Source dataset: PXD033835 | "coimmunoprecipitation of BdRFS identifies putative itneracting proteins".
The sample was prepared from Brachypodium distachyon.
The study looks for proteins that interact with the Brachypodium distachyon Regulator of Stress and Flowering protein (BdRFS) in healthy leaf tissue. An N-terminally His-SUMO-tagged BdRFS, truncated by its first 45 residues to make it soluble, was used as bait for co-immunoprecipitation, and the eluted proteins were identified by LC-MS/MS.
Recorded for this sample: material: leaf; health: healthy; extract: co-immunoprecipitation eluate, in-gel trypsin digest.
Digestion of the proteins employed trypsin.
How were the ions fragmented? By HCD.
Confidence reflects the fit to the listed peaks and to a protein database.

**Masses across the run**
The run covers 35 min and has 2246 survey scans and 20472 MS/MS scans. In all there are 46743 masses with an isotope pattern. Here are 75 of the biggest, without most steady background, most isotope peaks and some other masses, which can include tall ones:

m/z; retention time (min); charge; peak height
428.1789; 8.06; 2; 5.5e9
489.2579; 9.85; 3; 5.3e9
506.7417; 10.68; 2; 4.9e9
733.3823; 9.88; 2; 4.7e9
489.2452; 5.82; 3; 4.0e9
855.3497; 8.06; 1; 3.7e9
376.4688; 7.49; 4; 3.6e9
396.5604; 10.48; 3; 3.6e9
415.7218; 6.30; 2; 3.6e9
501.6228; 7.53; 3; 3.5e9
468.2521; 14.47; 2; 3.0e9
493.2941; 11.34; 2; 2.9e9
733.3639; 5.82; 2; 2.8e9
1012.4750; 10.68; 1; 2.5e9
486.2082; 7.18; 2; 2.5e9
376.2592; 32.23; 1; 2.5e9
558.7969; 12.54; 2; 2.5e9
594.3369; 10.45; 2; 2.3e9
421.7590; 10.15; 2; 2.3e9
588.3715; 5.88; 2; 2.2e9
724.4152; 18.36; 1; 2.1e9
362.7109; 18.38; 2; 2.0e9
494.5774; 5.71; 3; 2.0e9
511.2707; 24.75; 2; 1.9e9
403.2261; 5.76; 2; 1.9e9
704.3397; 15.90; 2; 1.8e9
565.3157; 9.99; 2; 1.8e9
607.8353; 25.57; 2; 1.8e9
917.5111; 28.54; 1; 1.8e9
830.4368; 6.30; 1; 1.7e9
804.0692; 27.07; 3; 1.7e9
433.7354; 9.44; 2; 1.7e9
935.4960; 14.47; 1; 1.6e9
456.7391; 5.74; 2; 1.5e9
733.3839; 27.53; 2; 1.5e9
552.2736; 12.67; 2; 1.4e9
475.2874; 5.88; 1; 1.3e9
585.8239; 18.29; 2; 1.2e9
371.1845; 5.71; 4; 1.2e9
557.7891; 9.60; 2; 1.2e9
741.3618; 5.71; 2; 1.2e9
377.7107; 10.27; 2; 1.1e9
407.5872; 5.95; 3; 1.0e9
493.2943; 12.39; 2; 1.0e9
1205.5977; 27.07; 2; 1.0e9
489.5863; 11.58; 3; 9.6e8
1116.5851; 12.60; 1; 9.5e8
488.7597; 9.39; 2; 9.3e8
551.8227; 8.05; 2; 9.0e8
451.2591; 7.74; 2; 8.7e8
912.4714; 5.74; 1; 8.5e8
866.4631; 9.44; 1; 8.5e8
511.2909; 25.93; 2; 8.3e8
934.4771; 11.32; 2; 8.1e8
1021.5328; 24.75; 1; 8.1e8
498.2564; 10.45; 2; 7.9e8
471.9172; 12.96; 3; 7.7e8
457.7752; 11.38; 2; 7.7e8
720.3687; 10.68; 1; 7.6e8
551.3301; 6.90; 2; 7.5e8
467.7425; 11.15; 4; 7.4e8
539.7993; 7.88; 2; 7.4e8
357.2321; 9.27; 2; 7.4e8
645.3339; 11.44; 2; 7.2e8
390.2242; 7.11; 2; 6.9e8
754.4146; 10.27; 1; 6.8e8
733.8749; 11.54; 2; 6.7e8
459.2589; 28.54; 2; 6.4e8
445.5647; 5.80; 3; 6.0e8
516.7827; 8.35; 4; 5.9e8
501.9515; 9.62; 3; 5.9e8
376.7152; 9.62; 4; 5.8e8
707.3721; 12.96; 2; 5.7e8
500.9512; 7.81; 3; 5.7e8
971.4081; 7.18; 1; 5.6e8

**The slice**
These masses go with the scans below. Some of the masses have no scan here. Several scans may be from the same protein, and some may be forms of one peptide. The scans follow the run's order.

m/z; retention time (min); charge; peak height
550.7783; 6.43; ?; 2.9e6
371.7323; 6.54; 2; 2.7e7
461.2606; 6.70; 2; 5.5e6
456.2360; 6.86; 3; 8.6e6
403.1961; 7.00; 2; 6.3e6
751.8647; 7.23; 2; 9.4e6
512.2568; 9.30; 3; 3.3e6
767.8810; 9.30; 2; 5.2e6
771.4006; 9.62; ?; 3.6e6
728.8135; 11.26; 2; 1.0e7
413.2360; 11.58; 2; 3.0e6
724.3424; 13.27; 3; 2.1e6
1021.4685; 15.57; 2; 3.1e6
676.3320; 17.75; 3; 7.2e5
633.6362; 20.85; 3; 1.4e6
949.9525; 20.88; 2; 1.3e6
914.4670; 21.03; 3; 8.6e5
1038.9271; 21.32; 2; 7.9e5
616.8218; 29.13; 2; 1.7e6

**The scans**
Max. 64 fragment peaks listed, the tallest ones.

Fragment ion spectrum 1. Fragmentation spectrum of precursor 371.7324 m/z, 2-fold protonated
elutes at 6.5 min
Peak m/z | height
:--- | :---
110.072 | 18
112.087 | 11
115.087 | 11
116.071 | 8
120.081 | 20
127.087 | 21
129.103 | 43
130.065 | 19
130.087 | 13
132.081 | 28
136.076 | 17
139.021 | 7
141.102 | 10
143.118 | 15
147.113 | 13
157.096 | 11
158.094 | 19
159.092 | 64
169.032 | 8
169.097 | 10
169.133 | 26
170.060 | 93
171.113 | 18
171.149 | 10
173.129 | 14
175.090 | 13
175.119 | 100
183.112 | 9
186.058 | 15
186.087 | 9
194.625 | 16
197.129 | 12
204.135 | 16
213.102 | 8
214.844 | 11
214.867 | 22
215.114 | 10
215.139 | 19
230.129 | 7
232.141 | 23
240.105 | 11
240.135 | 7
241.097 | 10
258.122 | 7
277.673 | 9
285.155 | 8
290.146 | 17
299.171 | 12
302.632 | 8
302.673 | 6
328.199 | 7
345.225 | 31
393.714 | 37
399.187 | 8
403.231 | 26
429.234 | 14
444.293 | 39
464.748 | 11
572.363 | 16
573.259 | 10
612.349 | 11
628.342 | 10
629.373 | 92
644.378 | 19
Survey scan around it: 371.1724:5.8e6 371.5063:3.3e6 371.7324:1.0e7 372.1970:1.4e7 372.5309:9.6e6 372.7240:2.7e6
Proposed sequence: IGQVIGR - 95%
Protein: Fibronectin type III-like domain-containing protein (LOC100826449, I1IF60)
Peak annotations:
- y1 +R, 175.12
- y2 +G, 232.14
- y3 +I, 345.23
- y4 +V, 444.29
- y6 +GQ, 629.37
- b2 +IG, 171.11
- b3 +Q, 299.17
- y1-NH3, 158.09
- y2-NH3, 215.11
- y3-NH3, 328.20
- y6-NH3, 612.35
- a2, 143.12
- internal-GQV, 285.16
- imm. R-NH3, 112.09

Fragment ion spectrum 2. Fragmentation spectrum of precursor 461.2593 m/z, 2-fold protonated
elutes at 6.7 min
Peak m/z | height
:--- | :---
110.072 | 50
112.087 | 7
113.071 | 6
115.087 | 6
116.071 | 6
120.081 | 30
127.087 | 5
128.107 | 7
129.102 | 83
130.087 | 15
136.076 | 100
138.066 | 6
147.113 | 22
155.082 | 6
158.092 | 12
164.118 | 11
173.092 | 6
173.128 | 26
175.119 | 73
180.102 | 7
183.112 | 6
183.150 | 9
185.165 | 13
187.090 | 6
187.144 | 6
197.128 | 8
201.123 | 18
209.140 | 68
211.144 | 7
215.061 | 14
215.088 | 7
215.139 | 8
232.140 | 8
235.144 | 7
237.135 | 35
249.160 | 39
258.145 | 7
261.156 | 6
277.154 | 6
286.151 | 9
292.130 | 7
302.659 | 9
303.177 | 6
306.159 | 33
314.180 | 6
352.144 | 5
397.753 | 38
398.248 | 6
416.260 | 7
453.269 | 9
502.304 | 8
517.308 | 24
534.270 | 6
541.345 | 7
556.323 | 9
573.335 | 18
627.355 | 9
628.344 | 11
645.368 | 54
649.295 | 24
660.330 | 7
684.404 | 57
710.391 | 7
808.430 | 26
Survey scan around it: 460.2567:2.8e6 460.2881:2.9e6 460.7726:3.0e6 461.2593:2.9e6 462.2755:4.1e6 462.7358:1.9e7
Proposed sequence: IYQTLQR - 90%
Protein: isoleucine--tRNA ligase (LOC100843664, A0A0Q3FRE1)
Peak annotations:
- y1 +R, 175.12
- y2 +Q, 303.18
- y3 +L, 416.26
- y4 +T, 517.31
- y5 +Q, 645.37
- y6 +Y, 808.43
- b2 +IY, 277.15
- y1-NH3, 158.09
- y2-NH3, 286.15
- y3-H2O, 398.25
- y5-H2O, 627.36
- y5-NH3, 628.34
- y5-H2O++, 314.18
- a2, 249.16
- imm. R-NH3, 112.09
- imm. Y, 136.08

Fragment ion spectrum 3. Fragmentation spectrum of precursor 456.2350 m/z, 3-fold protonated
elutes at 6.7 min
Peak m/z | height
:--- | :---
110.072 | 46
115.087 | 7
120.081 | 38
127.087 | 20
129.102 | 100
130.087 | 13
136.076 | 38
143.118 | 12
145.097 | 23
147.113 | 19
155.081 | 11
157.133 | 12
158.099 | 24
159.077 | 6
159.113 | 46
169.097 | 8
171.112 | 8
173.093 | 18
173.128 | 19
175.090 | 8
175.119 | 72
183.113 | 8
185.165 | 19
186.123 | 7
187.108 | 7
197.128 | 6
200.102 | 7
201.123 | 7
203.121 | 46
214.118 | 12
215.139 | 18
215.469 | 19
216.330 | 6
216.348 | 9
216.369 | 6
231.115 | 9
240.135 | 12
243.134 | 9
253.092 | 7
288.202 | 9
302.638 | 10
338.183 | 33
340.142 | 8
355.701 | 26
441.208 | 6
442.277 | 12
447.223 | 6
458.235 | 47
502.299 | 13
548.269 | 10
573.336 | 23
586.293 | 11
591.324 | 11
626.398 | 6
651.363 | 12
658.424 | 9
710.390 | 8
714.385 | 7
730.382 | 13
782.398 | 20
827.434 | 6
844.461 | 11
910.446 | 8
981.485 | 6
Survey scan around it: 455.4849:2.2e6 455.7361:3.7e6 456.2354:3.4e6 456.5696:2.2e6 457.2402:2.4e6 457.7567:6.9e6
Proposed sequence: ATVNAQMNSFKR - 99%
Protein: isoleucine--tRNA ligase (LOC100843664, A0A0Q3FRE1)
Peak annotations:
- y1 +R, 175.12
- y5, 651.36
- y6 +M, 782.40
- y7 +Q, 910.45
- y8 +A, 981.49
- y9++ +N, 548.27
- b2 +AT, 173.09
- y7-NH3++, 447.22
- b2-H2O, 155.08
- a2, 145.10
- imm. F, 120.08

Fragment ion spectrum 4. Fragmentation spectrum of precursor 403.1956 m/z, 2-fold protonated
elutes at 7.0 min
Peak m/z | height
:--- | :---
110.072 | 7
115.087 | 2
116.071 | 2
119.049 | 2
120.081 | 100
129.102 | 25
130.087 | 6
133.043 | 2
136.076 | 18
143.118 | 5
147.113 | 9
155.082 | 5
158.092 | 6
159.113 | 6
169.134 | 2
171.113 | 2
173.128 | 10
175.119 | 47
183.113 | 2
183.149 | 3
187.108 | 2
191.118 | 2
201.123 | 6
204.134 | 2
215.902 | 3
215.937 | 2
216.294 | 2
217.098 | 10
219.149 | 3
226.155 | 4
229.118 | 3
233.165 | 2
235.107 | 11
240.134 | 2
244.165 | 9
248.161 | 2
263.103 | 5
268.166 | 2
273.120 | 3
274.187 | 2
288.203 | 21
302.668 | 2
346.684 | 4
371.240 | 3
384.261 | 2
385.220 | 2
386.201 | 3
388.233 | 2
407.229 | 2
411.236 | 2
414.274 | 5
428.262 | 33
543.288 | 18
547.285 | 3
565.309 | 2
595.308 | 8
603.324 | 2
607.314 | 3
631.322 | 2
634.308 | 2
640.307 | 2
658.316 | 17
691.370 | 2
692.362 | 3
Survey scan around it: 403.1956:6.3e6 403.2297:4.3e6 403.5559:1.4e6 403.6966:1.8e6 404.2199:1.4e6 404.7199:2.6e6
Proposed sequence: FDDGPVR - 99%
Protein: Fibronectin type III-like domain-containing protein (LOC100826449, I1IF60)
Peak annotations:
- y1 +R, 175.12
- y2 +V, 274.19
- y3 +P, 371.24
- y4 +G, 428.26
- y5 +D, 543.29
- y6 +D, 658.32
- b2 +FD, 263.10
- y1-NH3, 158.09
- y4-NH3, 411.24
- y6-H2O, 640.31
- a2, 235.11
- internal-GP, 155.08
- imm. F, 120.08

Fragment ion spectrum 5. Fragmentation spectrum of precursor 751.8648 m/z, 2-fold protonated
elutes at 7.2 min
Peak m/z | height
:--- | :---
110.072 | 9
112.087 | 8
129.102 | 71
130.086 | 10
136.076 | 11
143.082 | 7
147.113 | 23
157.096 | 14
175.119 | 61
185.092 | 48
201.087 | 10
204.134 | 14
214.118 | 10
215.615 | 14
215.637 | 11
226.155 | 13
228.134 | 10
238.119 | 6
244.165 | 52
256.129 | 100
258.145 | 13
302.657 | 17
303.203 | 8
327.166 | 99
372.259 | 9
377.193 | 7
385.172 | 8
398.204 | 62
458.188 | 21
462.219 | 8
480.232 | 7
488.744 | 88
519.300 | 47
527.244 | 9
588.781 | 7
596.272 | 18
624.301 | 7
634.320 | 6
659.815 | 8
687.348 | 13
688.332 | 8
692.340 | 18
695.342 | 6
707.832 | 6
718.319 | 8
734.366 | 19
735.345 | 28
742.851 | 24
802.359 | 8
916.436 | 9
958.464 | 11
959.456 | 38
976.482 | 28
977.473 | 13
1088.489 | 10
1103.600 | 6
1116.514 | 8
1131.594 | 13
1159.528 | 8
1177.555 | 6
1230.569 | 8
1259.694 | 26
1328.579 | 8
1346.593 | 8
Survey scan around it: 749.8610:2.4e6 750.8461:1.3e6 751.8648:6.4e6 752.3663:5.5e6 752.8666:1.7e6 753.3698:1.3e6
Proposed sequence: (ac)-AAAAAEPSSADTSRR - 99%
Protein: Inositol-tetrakisphosphate 1-kinase (LOC100824610, I1I6H3)
Peak annotations:
- y1 +R, 175.12
- y4 +TSR, 519.30
- y9, 976.48
- y9++, 488.74
- y11++ +AE, 588.78
- y13++ +AA, 659.82
- y14++ +A, 695.34
- b2 +(ac)-AA, 185.09
- b3 +A, 256.13
- b4 +A, 327.17
- b5 +A, 398.20
- b6 +E, 527.24
- b7 +P, 624.30
- y6-H2O, 687.35
- y6-NH3, 688.33
- y9-H2O, 958.46
- y9-NH3, 959.46
- y9-NH3++, 480.23
- y10-NH3, 1088.49
- y11-NH3, 1159.53
- y12-NH3, 1230.57
- b3-H2O, 238.12
- a2, 157.10
- a3, 228.13
- internal-AA, 143.08
- internal-AE, 201.09
- internal-AAA, 214.12
- internal-AEPS, 385.17
- internal-PSSAD, 458.19
- imm. R-NH3, 112.09

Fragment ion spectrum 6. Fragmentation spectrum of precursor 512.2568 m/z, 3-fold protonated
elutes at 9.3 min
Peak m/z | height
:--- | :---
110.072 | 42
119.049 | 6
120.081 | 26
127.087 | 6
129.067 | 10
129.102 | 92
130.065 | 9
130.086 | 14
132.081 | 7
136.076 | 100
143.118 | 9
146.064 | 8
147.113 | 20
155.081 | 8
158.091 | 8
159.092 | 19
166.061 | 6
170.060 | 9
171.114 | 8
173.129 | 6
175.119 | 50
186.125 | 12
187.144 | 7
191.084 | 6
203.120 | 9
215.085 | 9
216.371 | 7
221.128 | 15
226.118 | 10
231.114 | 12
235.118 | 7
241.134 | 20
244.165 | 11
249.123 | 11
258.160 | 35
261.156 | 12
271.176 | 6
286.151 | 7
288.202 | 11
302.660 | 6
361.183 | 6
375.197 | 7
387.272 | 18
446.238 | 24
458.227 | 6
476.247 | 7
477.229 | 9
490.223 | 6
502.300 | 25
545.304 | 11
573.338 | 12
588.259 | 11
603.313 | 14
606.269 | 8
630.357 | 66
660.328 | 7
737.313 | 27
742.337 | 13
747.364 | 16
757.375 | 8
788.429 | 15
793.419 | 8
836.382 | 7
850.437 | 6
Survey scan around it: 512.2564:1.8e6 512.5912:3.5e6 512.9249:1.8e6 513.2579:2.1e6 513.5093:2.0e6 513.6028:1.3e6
Proposed sequence: NSKEEPGYGADVLR - 99%
Protein: isoleucine--tRNA ligase (LOC100843664, A0A0Q3FRE1)
Peak annotations:
- y1 +R, 175.12
- y2 +L, 288.20
- y3 +V, 387.27
- y4 +D, 502.30
- y5 +A, 573.34
- y6 +G, 630.36
- y7 +Y, 793.42
- y8 +G, 850.44
- b5, 588.26
- b7 +PG, 742.34
- y1-NH3, 158.09
- y2-NH3, 271.18
- imm. Y, 136.08

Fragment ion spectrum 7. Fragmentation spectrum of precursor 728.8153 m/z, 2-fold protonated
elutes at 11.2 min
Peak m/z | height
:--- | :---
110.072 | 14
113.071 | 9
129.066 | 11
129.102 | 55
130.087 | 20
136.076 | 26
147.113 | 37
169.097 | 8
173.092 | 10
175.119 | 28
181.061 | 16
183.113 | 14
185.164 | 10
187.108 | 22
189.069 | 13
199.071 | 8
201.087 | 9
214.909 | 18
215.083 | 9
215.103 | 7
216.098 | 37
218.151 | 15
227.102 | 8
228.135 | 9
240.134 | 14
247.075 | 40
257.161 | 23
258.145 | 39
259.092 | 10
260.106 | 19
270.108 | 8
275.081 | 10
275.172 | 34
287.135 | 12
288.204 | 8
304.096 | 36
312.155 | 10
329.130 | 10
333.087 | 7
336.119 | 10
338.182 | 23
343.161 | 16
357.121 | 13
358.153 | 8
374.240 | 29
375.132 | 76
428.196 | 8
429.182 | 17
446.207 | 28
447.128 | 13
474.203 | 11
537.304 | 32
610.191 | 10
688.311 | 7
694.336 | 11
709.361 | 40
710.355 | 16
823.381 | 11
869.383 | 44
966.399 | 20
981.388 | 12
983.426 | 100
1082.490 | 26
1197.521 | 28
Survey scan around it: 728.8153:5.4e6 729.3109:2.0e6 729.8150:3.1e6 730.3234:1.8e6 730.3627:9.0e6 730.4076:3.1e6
Proposed sequence: AGMDVNC(cam)GDYVQK - 99%
Protein: Fibronectin type III-like domain-containing protein (LOC100826449, I1IF60)
Peak annotations:
- y1 +K, 147.11
- y2 +Q, 275.17
- y3 +V, 374.24
- y4 +Y, 537.30
- y7 +C(cam)GD, 869.38
- y8 +N, 983.43
- y9 +V, 1082.49
- y10 +D, 1197.52
- b2 +AG, 129.07
- b3 +M, 260.11
- b4 +D, 375.13
- b5 +V, 474.20
- y1-H2O, 129.10
- y1-NH3, 130.09
- y2-H2O, 257.16
- y2-NH3, 258.15
- y8-NH3, 966.40
- b4-H2O, 357.12
- a5, 446.21
- internal-DV-CO, 187.11
- internal-GM, 189.07
- internal-DV, 215.10
- internal-VQ, 228.14
- internal-MD, 247.08
- internal-NC(cam), 275.08
- internal-GMD, 304.10
- internal-C(cam)GD, 333.09
- internal-GDY, 336.12
- internal-NC(cam)GD, 447.13
- imm. Y, 136.08

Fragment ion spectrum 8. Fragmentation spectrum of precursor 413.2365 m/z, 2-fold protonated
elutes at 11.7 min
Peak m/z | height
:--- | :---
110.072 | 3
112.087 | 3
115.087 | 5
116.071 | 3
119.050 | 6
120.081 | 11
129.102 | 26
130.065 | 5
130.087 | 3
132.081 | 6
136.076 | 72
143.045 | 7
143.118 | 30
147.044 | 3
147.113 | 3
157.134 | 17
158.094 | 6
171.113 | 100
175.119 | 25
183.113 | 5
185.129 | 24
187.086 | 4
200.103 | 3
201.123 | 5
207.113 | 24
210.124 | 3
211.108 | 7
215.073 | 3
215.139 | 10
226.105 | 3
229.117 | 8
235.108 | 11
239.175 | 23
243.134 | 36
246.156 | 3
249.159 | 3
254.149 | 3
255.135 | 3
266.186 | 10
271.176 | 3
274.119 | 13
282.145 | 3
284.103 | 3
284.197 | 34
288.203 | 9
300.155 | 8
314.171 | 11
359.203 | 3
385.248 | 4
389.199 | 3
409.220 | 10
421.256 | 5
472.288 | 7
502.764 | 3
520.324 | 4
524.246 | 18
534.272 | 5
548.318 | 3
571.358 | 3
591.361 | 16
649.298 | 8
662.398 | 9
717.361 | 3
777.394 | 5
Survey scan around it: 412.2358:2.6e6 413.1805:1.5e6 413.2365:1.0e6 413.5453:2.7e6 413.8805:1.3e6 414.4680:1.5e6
Proposed sequence: YAAVFVR - 90%
Protein: Fibronectin type III-like domain-containing protein (LOC100826449, I1IF60)
Peak annotations:
- y1 +R, 175.12
- y3 +FV, 421.26
- y4 +V, 520.32
- y5 +A, 591.36
- y6 +A, 662.40
- b2 +YA, 235.11
- y1-NH3, 158.09
- b5-H2O, 534.27
- a2, 207.11
- imm. R-NH3, 112.09
- imm. F, 120.08
- imm. Y, 136.08

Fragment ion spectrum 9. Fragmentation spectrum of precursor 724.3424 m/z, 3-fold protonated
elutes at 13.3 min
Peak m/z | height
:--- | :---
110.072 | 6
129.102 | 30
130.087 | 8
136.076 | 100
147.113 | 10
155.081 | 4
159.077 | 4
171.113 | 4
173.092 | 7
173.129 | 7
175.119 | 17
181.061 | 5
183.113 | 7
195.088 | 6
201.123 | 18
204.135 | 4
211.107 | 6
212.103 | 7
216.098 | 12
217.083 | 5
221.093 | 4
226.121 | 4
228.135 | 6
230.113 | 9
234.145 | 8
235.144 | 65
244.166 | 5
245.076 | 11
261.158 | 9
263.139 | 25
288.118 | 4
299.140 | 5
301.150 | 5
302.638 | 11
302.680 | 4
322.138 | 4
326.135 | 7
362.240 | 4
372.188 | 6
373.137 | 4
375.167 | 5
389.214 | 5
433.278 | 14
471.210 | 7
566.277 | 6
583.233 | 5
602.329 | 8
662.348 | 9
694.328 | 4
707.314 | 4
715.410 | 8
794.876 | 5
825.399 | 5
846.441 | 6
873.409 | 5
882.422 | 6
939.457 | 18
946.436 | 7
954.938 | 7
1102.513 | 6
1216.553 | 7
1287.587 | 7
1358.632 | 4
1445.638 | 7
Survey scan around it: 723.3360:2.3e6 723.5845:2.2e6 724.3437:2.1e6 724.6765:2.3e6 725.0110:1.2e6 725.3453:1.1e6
Proposed sequence: VYYGTAASAANYGGYGGN(deam)ASKK - 95%
Protein: PsbP C-terminal domain-containing protein (LOC100843794, I1I8E7)
Peak annotations:
- y1 +K, 147.11
- y3 +SK, 362.24
- y4 +A, 433.28
- y7 +GGN(deam), 662.35
- y8 +Y, 825.40
- y9 +G, 882.42
- y10 +G, 939.46
- y11 +Y, 1102.51
- y12 +N, 1216.55
- y13 +A, 1287.59
- y14 +A, 1358.63
- y15 +S, 1445.64
- y19++, 873.41
- y20++ +Y, 954.94
- b2 +VY, 263.14
- y1-H2O, 129.10
- y1-NH3, 130.09
- y20-NH3++, 946.44
- a2, 235.14
- internal-TA-H2O, 155.08
- internal-GT, 159.08
- internal-TA, 173.09
- internal-GTA-H2O, 212.10
- internal-YG, 221.09
- internal-GTA, 230.11
- internal-GTAA, 301.15
- internal-YGT, 322.14
- imm. Y, 136.08

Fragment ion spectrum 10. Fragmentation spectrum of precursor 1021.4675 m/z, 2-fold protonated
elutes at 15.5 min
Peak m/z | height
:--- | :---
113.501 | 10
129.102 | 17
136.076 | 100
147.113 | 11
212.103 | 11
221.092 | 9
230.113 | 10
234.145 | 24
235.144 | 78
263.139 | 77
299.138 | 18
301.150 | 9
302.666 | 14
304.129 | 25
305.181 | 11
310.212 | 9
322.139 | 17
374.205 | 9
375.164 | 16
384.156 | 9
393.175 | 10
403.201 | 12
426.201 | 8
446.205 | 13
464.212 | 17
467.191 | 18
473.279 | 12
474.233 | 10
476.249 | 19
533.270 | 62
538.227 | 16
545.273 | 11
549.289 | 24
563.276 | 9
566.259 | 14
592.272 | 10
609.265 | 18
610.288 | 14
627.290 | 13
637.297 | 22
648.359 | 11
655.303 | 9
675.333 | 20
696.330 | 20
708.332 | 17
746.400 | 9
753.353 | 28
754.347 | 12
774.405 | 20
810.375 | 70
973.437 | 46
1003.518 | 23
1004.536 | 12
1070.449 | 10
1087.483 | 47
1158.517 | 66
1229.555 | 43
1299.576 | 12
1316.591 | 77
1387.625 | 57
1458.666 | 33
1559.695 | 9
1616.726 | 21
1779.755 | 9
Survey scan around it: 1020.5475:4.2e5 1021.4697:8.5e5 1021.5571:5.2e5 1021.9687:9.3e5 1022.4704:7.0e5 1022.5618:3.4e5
Compared with scan 9, this peptide measures about 129.08 Da lighter. Shared peaks include that scan's b2 and y1. Moved by the same mass: that scan's y7 to 533.27 (y6 here), y8 to 696.33 (y7 here), y9 to 753.35 (y8 here), y10 to 810.38 (y9 here), y11 to 973.44 (y10 here).
Proposed sequence: VYYGTAASAANYGGYGGNASK - 99%
Protein: PsbP C-terminal domain-containing protein (LOC100843794, I1I8E7)
Peak annotations:
- y1 +K, 147.11
- y2 +S, 234.15
- y3 +A, 305.18
- y5 +GN, 476.25
- y6 +G, 533.27
- y7 +Y, 696.33
- y8 +G, 753.35
- y9 +G, 810.38
- y10 +Y, 973.44
- y11 +N, 1087.48
- y12 +A, 1158.52
- y13 +A, 1229.56
- y14 +S, 1316.59
- y15 +A, 1387.63
- y16 +A, 1458.67
- y17 +T, 1559.70
- y18 +G, 1616.73
- b2 +VY, 263.14
- b3 +Y, 426.20
- b6 +GTA, 655.30
- y1-H2O, 129.10
- y11-NH3, 1070.45
- y14-NH3, 1299.58
- b5-H2O, 566.26
- b6-H2O, 637.30
- b7-H2O, 708.33
- a2, 235.14
- internal-GTA-H2O, 212.10
- internal-YG, 221.09
- internal-GTA, 230.11
- internal-GTAA, 301.15
- internal-YGT-H2O, 304.13
- internal-YGT, 322.14
- internal-YYG, 384.16
- internal-YGTA, 393.18
- imm. Y, 136.08

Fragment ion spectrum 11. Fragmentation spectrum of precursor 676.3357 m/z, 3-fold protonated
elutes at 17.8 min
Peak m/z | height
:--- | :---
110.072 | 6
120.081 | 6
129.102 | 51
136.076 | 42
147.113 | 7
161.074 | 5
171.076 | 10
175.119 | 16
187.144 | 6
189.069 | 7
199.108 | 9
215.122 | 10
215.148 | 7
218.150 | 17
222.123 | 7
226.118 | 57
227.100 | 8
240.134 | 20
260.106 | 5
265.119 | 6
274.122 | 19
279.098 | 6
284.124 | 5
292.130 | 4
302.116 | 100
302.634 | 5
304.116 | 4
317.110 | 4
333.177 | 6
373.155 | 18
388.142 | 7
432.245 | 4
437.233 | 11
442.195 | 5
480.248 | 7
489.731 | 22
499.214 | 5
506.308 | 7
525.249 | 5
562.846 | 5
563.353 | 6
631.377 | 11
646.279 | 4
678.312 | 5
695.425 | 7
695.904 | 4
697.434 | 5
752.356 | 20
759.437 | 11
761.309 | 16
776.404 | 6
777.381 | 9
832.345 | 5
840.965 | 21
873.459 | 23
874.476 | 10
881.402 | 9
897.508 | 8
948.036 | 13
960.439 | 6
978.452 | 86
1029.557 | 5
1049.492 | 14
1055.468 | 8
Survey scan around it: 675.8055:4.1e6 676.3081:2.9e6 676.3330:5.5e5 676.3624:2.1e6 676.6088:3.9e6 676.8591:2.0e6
Proposed sequence: KDAAEYVYDVPGTWKER - 90%
Protein: PsbP C-terminal domain-containing protein (LOC100843794, I1I8E7)
Peak annotations:
- y1 +R, 175.12
- y6, 776.40
- y7 +P, 873.46
- y7++, 437.23
- b6, 678.31
- b7 +V, 777.38
- b9 +YD, 1055.47
- b2-H2O, 226.12
- b2-NH3, 227.10
- imm. Y, 136.08

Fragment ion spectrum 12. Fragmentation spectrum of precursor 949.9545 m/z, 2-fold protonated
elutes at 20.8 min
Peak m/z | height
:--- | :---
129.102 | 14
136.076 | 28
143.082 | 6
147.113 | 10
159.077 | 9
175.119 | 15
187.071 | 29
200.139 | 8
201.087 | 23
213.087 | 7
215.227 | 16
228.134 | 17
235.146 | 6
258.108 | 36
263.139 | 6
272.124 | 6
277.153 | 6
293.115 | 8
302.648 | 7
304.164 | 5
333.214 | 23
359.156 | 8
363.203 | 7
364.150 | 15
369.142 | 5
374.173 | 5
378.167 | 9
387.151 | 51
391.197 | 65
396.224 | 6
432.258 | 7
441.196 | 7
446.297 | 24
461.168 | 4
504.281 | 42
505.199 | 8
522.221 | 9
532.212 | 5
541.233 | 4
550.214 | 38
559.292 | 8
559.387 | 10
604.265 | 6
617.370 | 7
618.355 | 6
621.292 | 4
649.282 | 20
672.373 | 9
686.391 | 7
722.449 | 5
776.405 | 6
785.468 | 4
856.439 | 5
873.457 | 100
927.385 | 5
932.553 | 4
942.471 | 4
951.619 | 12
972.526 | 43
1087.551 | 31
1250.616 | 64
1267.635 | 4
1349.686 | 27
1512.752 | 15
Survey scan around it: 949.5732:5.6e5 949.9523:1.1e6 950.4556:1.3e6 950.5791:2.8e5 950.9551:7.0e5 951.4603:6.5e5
Against scan 11, the neutral mass is about 128.09 Da lighter. Recurring here: scan 11's y1, y6 and y7. Shifted by that mass: scan 11's b6 to 550.21 (b5 here), b7 to 649.28 (b6 here).
Proposed sequence: DAAEYVYDVPGTWKER - 99%
Protein: PsbP C-terminal domain-containing protein (LOC100843794, I1I8E7)
Peak annotations:
- y1 +R, 175.12
- y2 +E, 304.16
- y3 +K, 432.26
- y6 +GTW, 776.41
- y7 +P, 873.46
- y8 +V, 972.53
- y9 +D, 1087.55
- y10 +Y, 1250.62
- y11 +V, 1349.69
- y12 +Y, 1512.75
- b2 +DA, 187.07
- b3 +A, 258.11
- b4 +E, 387.15
- b5 +Y, 550.21
- b6 +V, 649.28
- y7-NH3, 856.44
- b4-H2O, 369.14
- a2, 159.08
- a4, 359.16
- a5, 522.22
- a6, 621.29
- internal-AA, 143.08
- internal-AE, 201.09
- internal-YV-CO, 235.15
- internal-YV, 263.14
- internal-AAE, 272.12
- internal-EY, 293.12
- internal-AEY, 364.15
- internal-VYD, 378.17
- internal-YVYD, 541.23
- imm. Y, 136.08

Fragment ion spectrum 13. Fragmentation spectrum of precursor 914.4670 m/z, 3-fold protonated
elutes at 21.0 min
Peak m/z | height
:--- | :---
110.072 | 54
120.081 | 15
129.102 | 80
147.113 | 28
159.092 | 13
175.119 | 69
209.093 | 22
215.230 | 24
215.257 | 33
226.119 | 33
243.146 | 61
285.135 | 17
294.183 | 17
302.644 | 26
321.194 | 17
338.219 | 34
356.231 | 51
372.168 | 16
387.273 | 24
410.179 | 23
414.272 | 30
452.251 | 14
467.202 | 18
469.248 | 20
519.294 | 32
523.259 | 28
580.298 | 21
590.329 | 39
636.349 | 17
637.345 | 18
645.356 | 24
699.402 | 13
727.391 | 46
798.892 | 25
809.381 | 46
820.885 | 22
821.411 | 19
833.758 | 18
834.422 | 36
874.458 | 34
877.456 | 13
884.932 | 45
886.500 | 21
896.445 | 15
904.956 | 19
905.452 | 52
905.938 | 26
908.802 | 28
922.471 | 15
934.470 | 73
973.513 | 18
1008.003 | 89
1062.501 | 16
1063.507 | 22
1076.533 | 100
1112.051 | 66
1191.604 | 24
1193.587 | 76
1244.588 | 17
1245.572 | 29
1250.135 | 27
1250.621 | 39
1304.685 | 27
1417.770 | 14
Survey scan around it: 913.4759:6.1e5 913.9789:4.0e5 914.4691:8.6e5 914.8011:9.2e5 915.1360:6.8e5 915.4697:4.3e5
Proposed sequence: NKLYAHFVTAPNPEWGRDEEVLR - 99%
Protein: PsbP C-terminal domain-containing protein (LOC100843794, I1I8E7)
Peak annotations:
- y1 +R, 175.12
- y3 +VL, 387.27
- y5 +EE, 645.36
- y9++, 580.30
- y13++, 798.89
- y14++ +A, 834.42
- y16++ +VT, 934.47
- y17++ +F, 1008.00
- y18++ +H, 1076.53
- y19++ +A, 1112.05
- y20++ +Y, 1193.59
- y21++ +L, 1250.14
- y21+++, 833.76
- b2 +NK, 243.15
- b3 +L, 356.23
- b4 +Y, 519.29
- b5 +A, 590.33
- b6 +H, 727.39
- b7 +F, 874.46
- b2-NH3, 226.12
- b3-H2O, 338.22
- internal-HF, 285.14
- internal-YAH, 372.17
- imm. H, 110.07
- imm. F, 120.08
- imm. W, 159.09
Probably co-isolated: NASHLLKYDSMLGTFK [z=2] - y1 147.11, y2 294.18, b4 410.18, y4 452.25, b5 523.26, b6 636.35

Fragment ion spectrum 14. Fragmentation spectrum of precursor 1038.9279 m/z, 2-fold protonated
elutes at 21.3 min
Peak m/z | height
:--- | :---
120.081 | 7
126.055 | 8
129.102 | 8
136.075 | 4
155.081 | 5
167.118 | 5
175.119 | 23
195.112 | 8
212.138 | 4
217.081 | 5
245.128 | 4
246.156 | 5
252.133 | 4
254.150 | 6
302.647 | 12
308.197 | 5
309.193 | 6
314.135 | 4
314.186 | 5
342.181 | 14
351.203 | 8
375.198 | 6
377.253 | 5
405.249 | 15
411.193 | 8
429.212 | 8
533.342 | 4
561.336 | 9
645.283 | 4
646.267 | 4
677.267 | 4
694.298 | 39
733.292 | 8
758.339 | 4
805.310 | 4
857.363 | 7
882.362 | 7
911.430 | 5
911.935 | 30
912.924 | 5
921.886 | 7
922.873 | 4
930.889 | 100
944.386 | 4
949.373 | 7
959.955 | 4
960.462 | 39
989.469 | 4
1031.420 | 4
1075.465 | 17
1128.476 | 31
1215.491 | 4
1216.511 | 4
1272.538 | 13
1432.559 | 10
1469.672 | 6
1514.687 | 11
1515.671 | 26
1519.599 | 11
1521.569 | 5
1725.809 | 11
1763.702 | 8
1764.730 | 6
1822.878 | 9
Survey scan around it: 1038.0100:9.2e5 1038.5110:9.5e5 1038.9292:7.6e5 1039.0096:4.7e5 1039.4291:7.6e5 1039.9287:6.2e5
Proposed sequence: TDPPFSC(cam)GSPSSYPFC(cam)DR - 99%
Protein: Fibronectin type III-like domain-containing protein (LOC100826449, I1IF60)
Peak annotations:
- y1 +R, 175.12
- y5, 694.30
- y6 +Y, 857.36
- y7 +S, 944.39
- y8 +S, 1031.42
- y9 +P, 1128.48
- y10 +S, 1215.49
- y11 +G, 1272.54
- y12 +C(cam), 1432.56
- y13 +S, 1519.60
- y15 +PF, 1763.70
- y15++, 882.36
- y16++ +P, 930.89
- b2 +TD, 217.08
- b3 +P, 314.14
- b4 +P, 411.19
- b6 +FS, 645.28
- b7 +C(cam), 805.31
- b9 +GS, 949.37
- y5-NH3, 677.27
- y16-H2O++, 921.89
- internal-PP-CO, 167.12
- internal-PP, 195.11
- internal-PF, 245.13
- internal-PPF, 342.18
- internal-PPFS, 429.21
- internal-PPFSC(cam)G, 646.27
- imm. F, 120.08
- imm. Y, 136.08

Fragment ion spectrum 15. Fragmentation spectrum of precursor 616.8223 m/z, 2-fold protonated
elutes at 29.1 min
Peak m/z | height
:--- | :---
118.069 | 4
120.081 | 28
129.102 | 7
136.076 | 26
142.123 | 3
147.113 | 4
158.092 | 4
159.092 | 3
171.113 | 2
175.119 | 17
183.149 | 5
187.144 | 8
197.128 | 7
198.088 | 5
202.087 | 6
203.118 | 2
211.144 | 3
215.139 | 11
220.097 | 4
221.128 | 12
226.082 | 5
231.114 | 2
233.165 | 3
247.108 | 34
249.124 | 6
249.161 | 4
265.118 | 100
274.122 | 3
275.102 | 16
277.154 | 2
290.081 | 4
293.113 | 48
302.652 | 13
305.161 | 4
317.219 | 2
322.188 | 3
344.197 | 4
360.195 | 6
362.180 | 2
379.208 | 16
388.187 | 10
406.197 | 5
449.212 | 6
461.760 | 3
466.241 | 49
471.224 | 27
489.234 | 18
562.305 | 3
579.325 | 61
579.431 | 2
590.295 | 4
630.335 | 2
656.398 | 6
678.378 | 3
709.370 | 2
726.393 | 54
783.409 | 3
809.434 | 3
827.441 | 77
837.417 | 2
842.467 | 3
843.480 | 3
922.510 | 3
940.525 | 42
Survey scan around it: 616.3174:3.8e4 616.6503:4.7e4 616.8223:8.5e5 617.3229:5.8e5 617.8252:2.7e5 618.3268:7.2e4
Proposed sequence: EYLTFLSGFR - 99%
Protein: PsbP C-terminal domain-containing protein (LOC100843794, I1I8E7)
Peak annotations:
- y1 +R, 175.12
- y2 +F, 322.19
- y3 +G, 379.21
- y4 +S, 466.24
- y5 +L, 579.33
- y6 +F, 726.39
- y7 +T, 827.44
- y8 +L, 940.53
- b2 +EY, 293.11
- b3 +L, 406.20
- y1-NH3, 158.09
- y2-NH3, 305.16
- y3-NH3, 362.18
- y4-NH3, 449.21
- y6-NH3, 709.37
- y7-H2O, 809.43
- y8-H2O, 922.51
- y8-H2O++, 461.76
- b2-H2O, 275.10
- b3-H2O, 388.19
- b4-H2O, 489.23
- a2, 265.12
- internal-LT-CO, 187.14
- internal-LT-H2O, 197.13
- internal-LT, 215.14
- internal-TF-CO, 221.13
- internal-TF-H2O, 231.11
- internal-TF, 249.12
- internal-YL-CO, 249.16
- internal-YL, 277.15
- imm. F, 120.08
- imm. Y, 136.08

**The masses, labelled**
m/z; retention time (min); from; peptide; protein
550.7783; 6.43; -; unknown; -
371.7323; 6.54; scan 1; IGQVIGR; Fibronectin type III-like domain-containing protein (I1IF60)
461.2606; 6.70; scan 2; IYQTLQR; isoleucine--tRNA ligase (A0A0Q3FRE1)
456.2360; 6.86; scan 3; ATVNAQMNSFKR; isoleucine--tRNA ligase (A0A0Q3FRE1)
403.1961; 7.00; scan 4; FDDGPVR; Fibronectin type III-like domain-containing protein (I1IF60)
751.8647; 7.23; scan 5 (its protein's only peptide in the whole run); (ac)-AAAAAEPSSADTSRR; Inositol-tetrakisphosphate 1-kinase (I1I6H3) (rests on one peptide)
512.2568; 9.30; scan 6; NSKEEPGYGADVLR; isoleucine--tRNA ligase (A0A0Q3FRE1)
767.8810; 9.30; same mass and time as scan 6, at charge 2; NSKEEPGYGADVLR; isoleucine--tRNA ligase (A0A0Q3FRE1)
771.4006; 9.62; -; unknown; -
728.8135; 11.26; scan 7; AGMDVNC(cam)GDYVQK; Fibronectin type III-like domain-containing protein (I1IF60)
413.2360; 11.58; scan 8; YAAVFVR; Fibronectin type III-like domain-containing protein (I1IF60)
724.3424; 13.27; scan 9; VYYGTAASAANYGGYGGN(deam)ASKK; PsbP C-terminal domain-containing protein (I1I8E7)
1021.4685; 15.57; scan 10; VYYGTAASAANYGGYGGNASK; PsbP C-terminal domain-containing protein (I1I8E7)
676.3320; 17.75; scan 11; KDAAEYVYDVPGTWKER; PsbP C-terminal domain-containing protein (I1I8E7)
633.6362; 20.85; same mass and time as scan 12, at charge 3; DAAEYVYDVPGTWKER; PsbP C-terminal domain-containing protein (I1I8E7)
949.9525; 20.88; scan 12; DAAEYVYDVPGTWKER; PsbP C-terminal domain-containing protein (I1I8E7)
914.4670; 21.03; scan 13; NKLYAHFVTAPNPEWGRDEEVLR; PsbP C-terminal domain-containing protein (I1I8E7)
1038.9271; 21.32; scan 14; TDPPFSC(cam)GSPSSYPFC(cam)DR; Fibronectin type III-like domain-containing protein (I1IF60)
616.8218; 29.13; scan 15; EYLTFLSGFR; PsbP C-terminal domain-containing protein (I1I8E7)

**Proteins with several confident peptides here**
- Scans 1, 4, 7, 8 and 14: 5 peptides of Fibronectin type III-like domain-containing protein (LOC100826449, I1IF60). These scans cover residues 24-41, 102-108, 131-137, 183-189 and 322-334 of its 786 residues.
- Scans 2, 3 and 6: 3 peptides of isoleucine--tRNA ligase (LOC100843664, A0A0Q3FRE1). These scans cover residues 199-210, 712-725 and 809-815 of its 1061 residues.
- Scans 9, 10, 11, 12, 13 and 15: 6 peptides of PsbP C-terminal domain-containing protein (LOC100843794, I1I8E7). These scans cover residues 76-113, 139-148 and 211-233 of its 248 residues.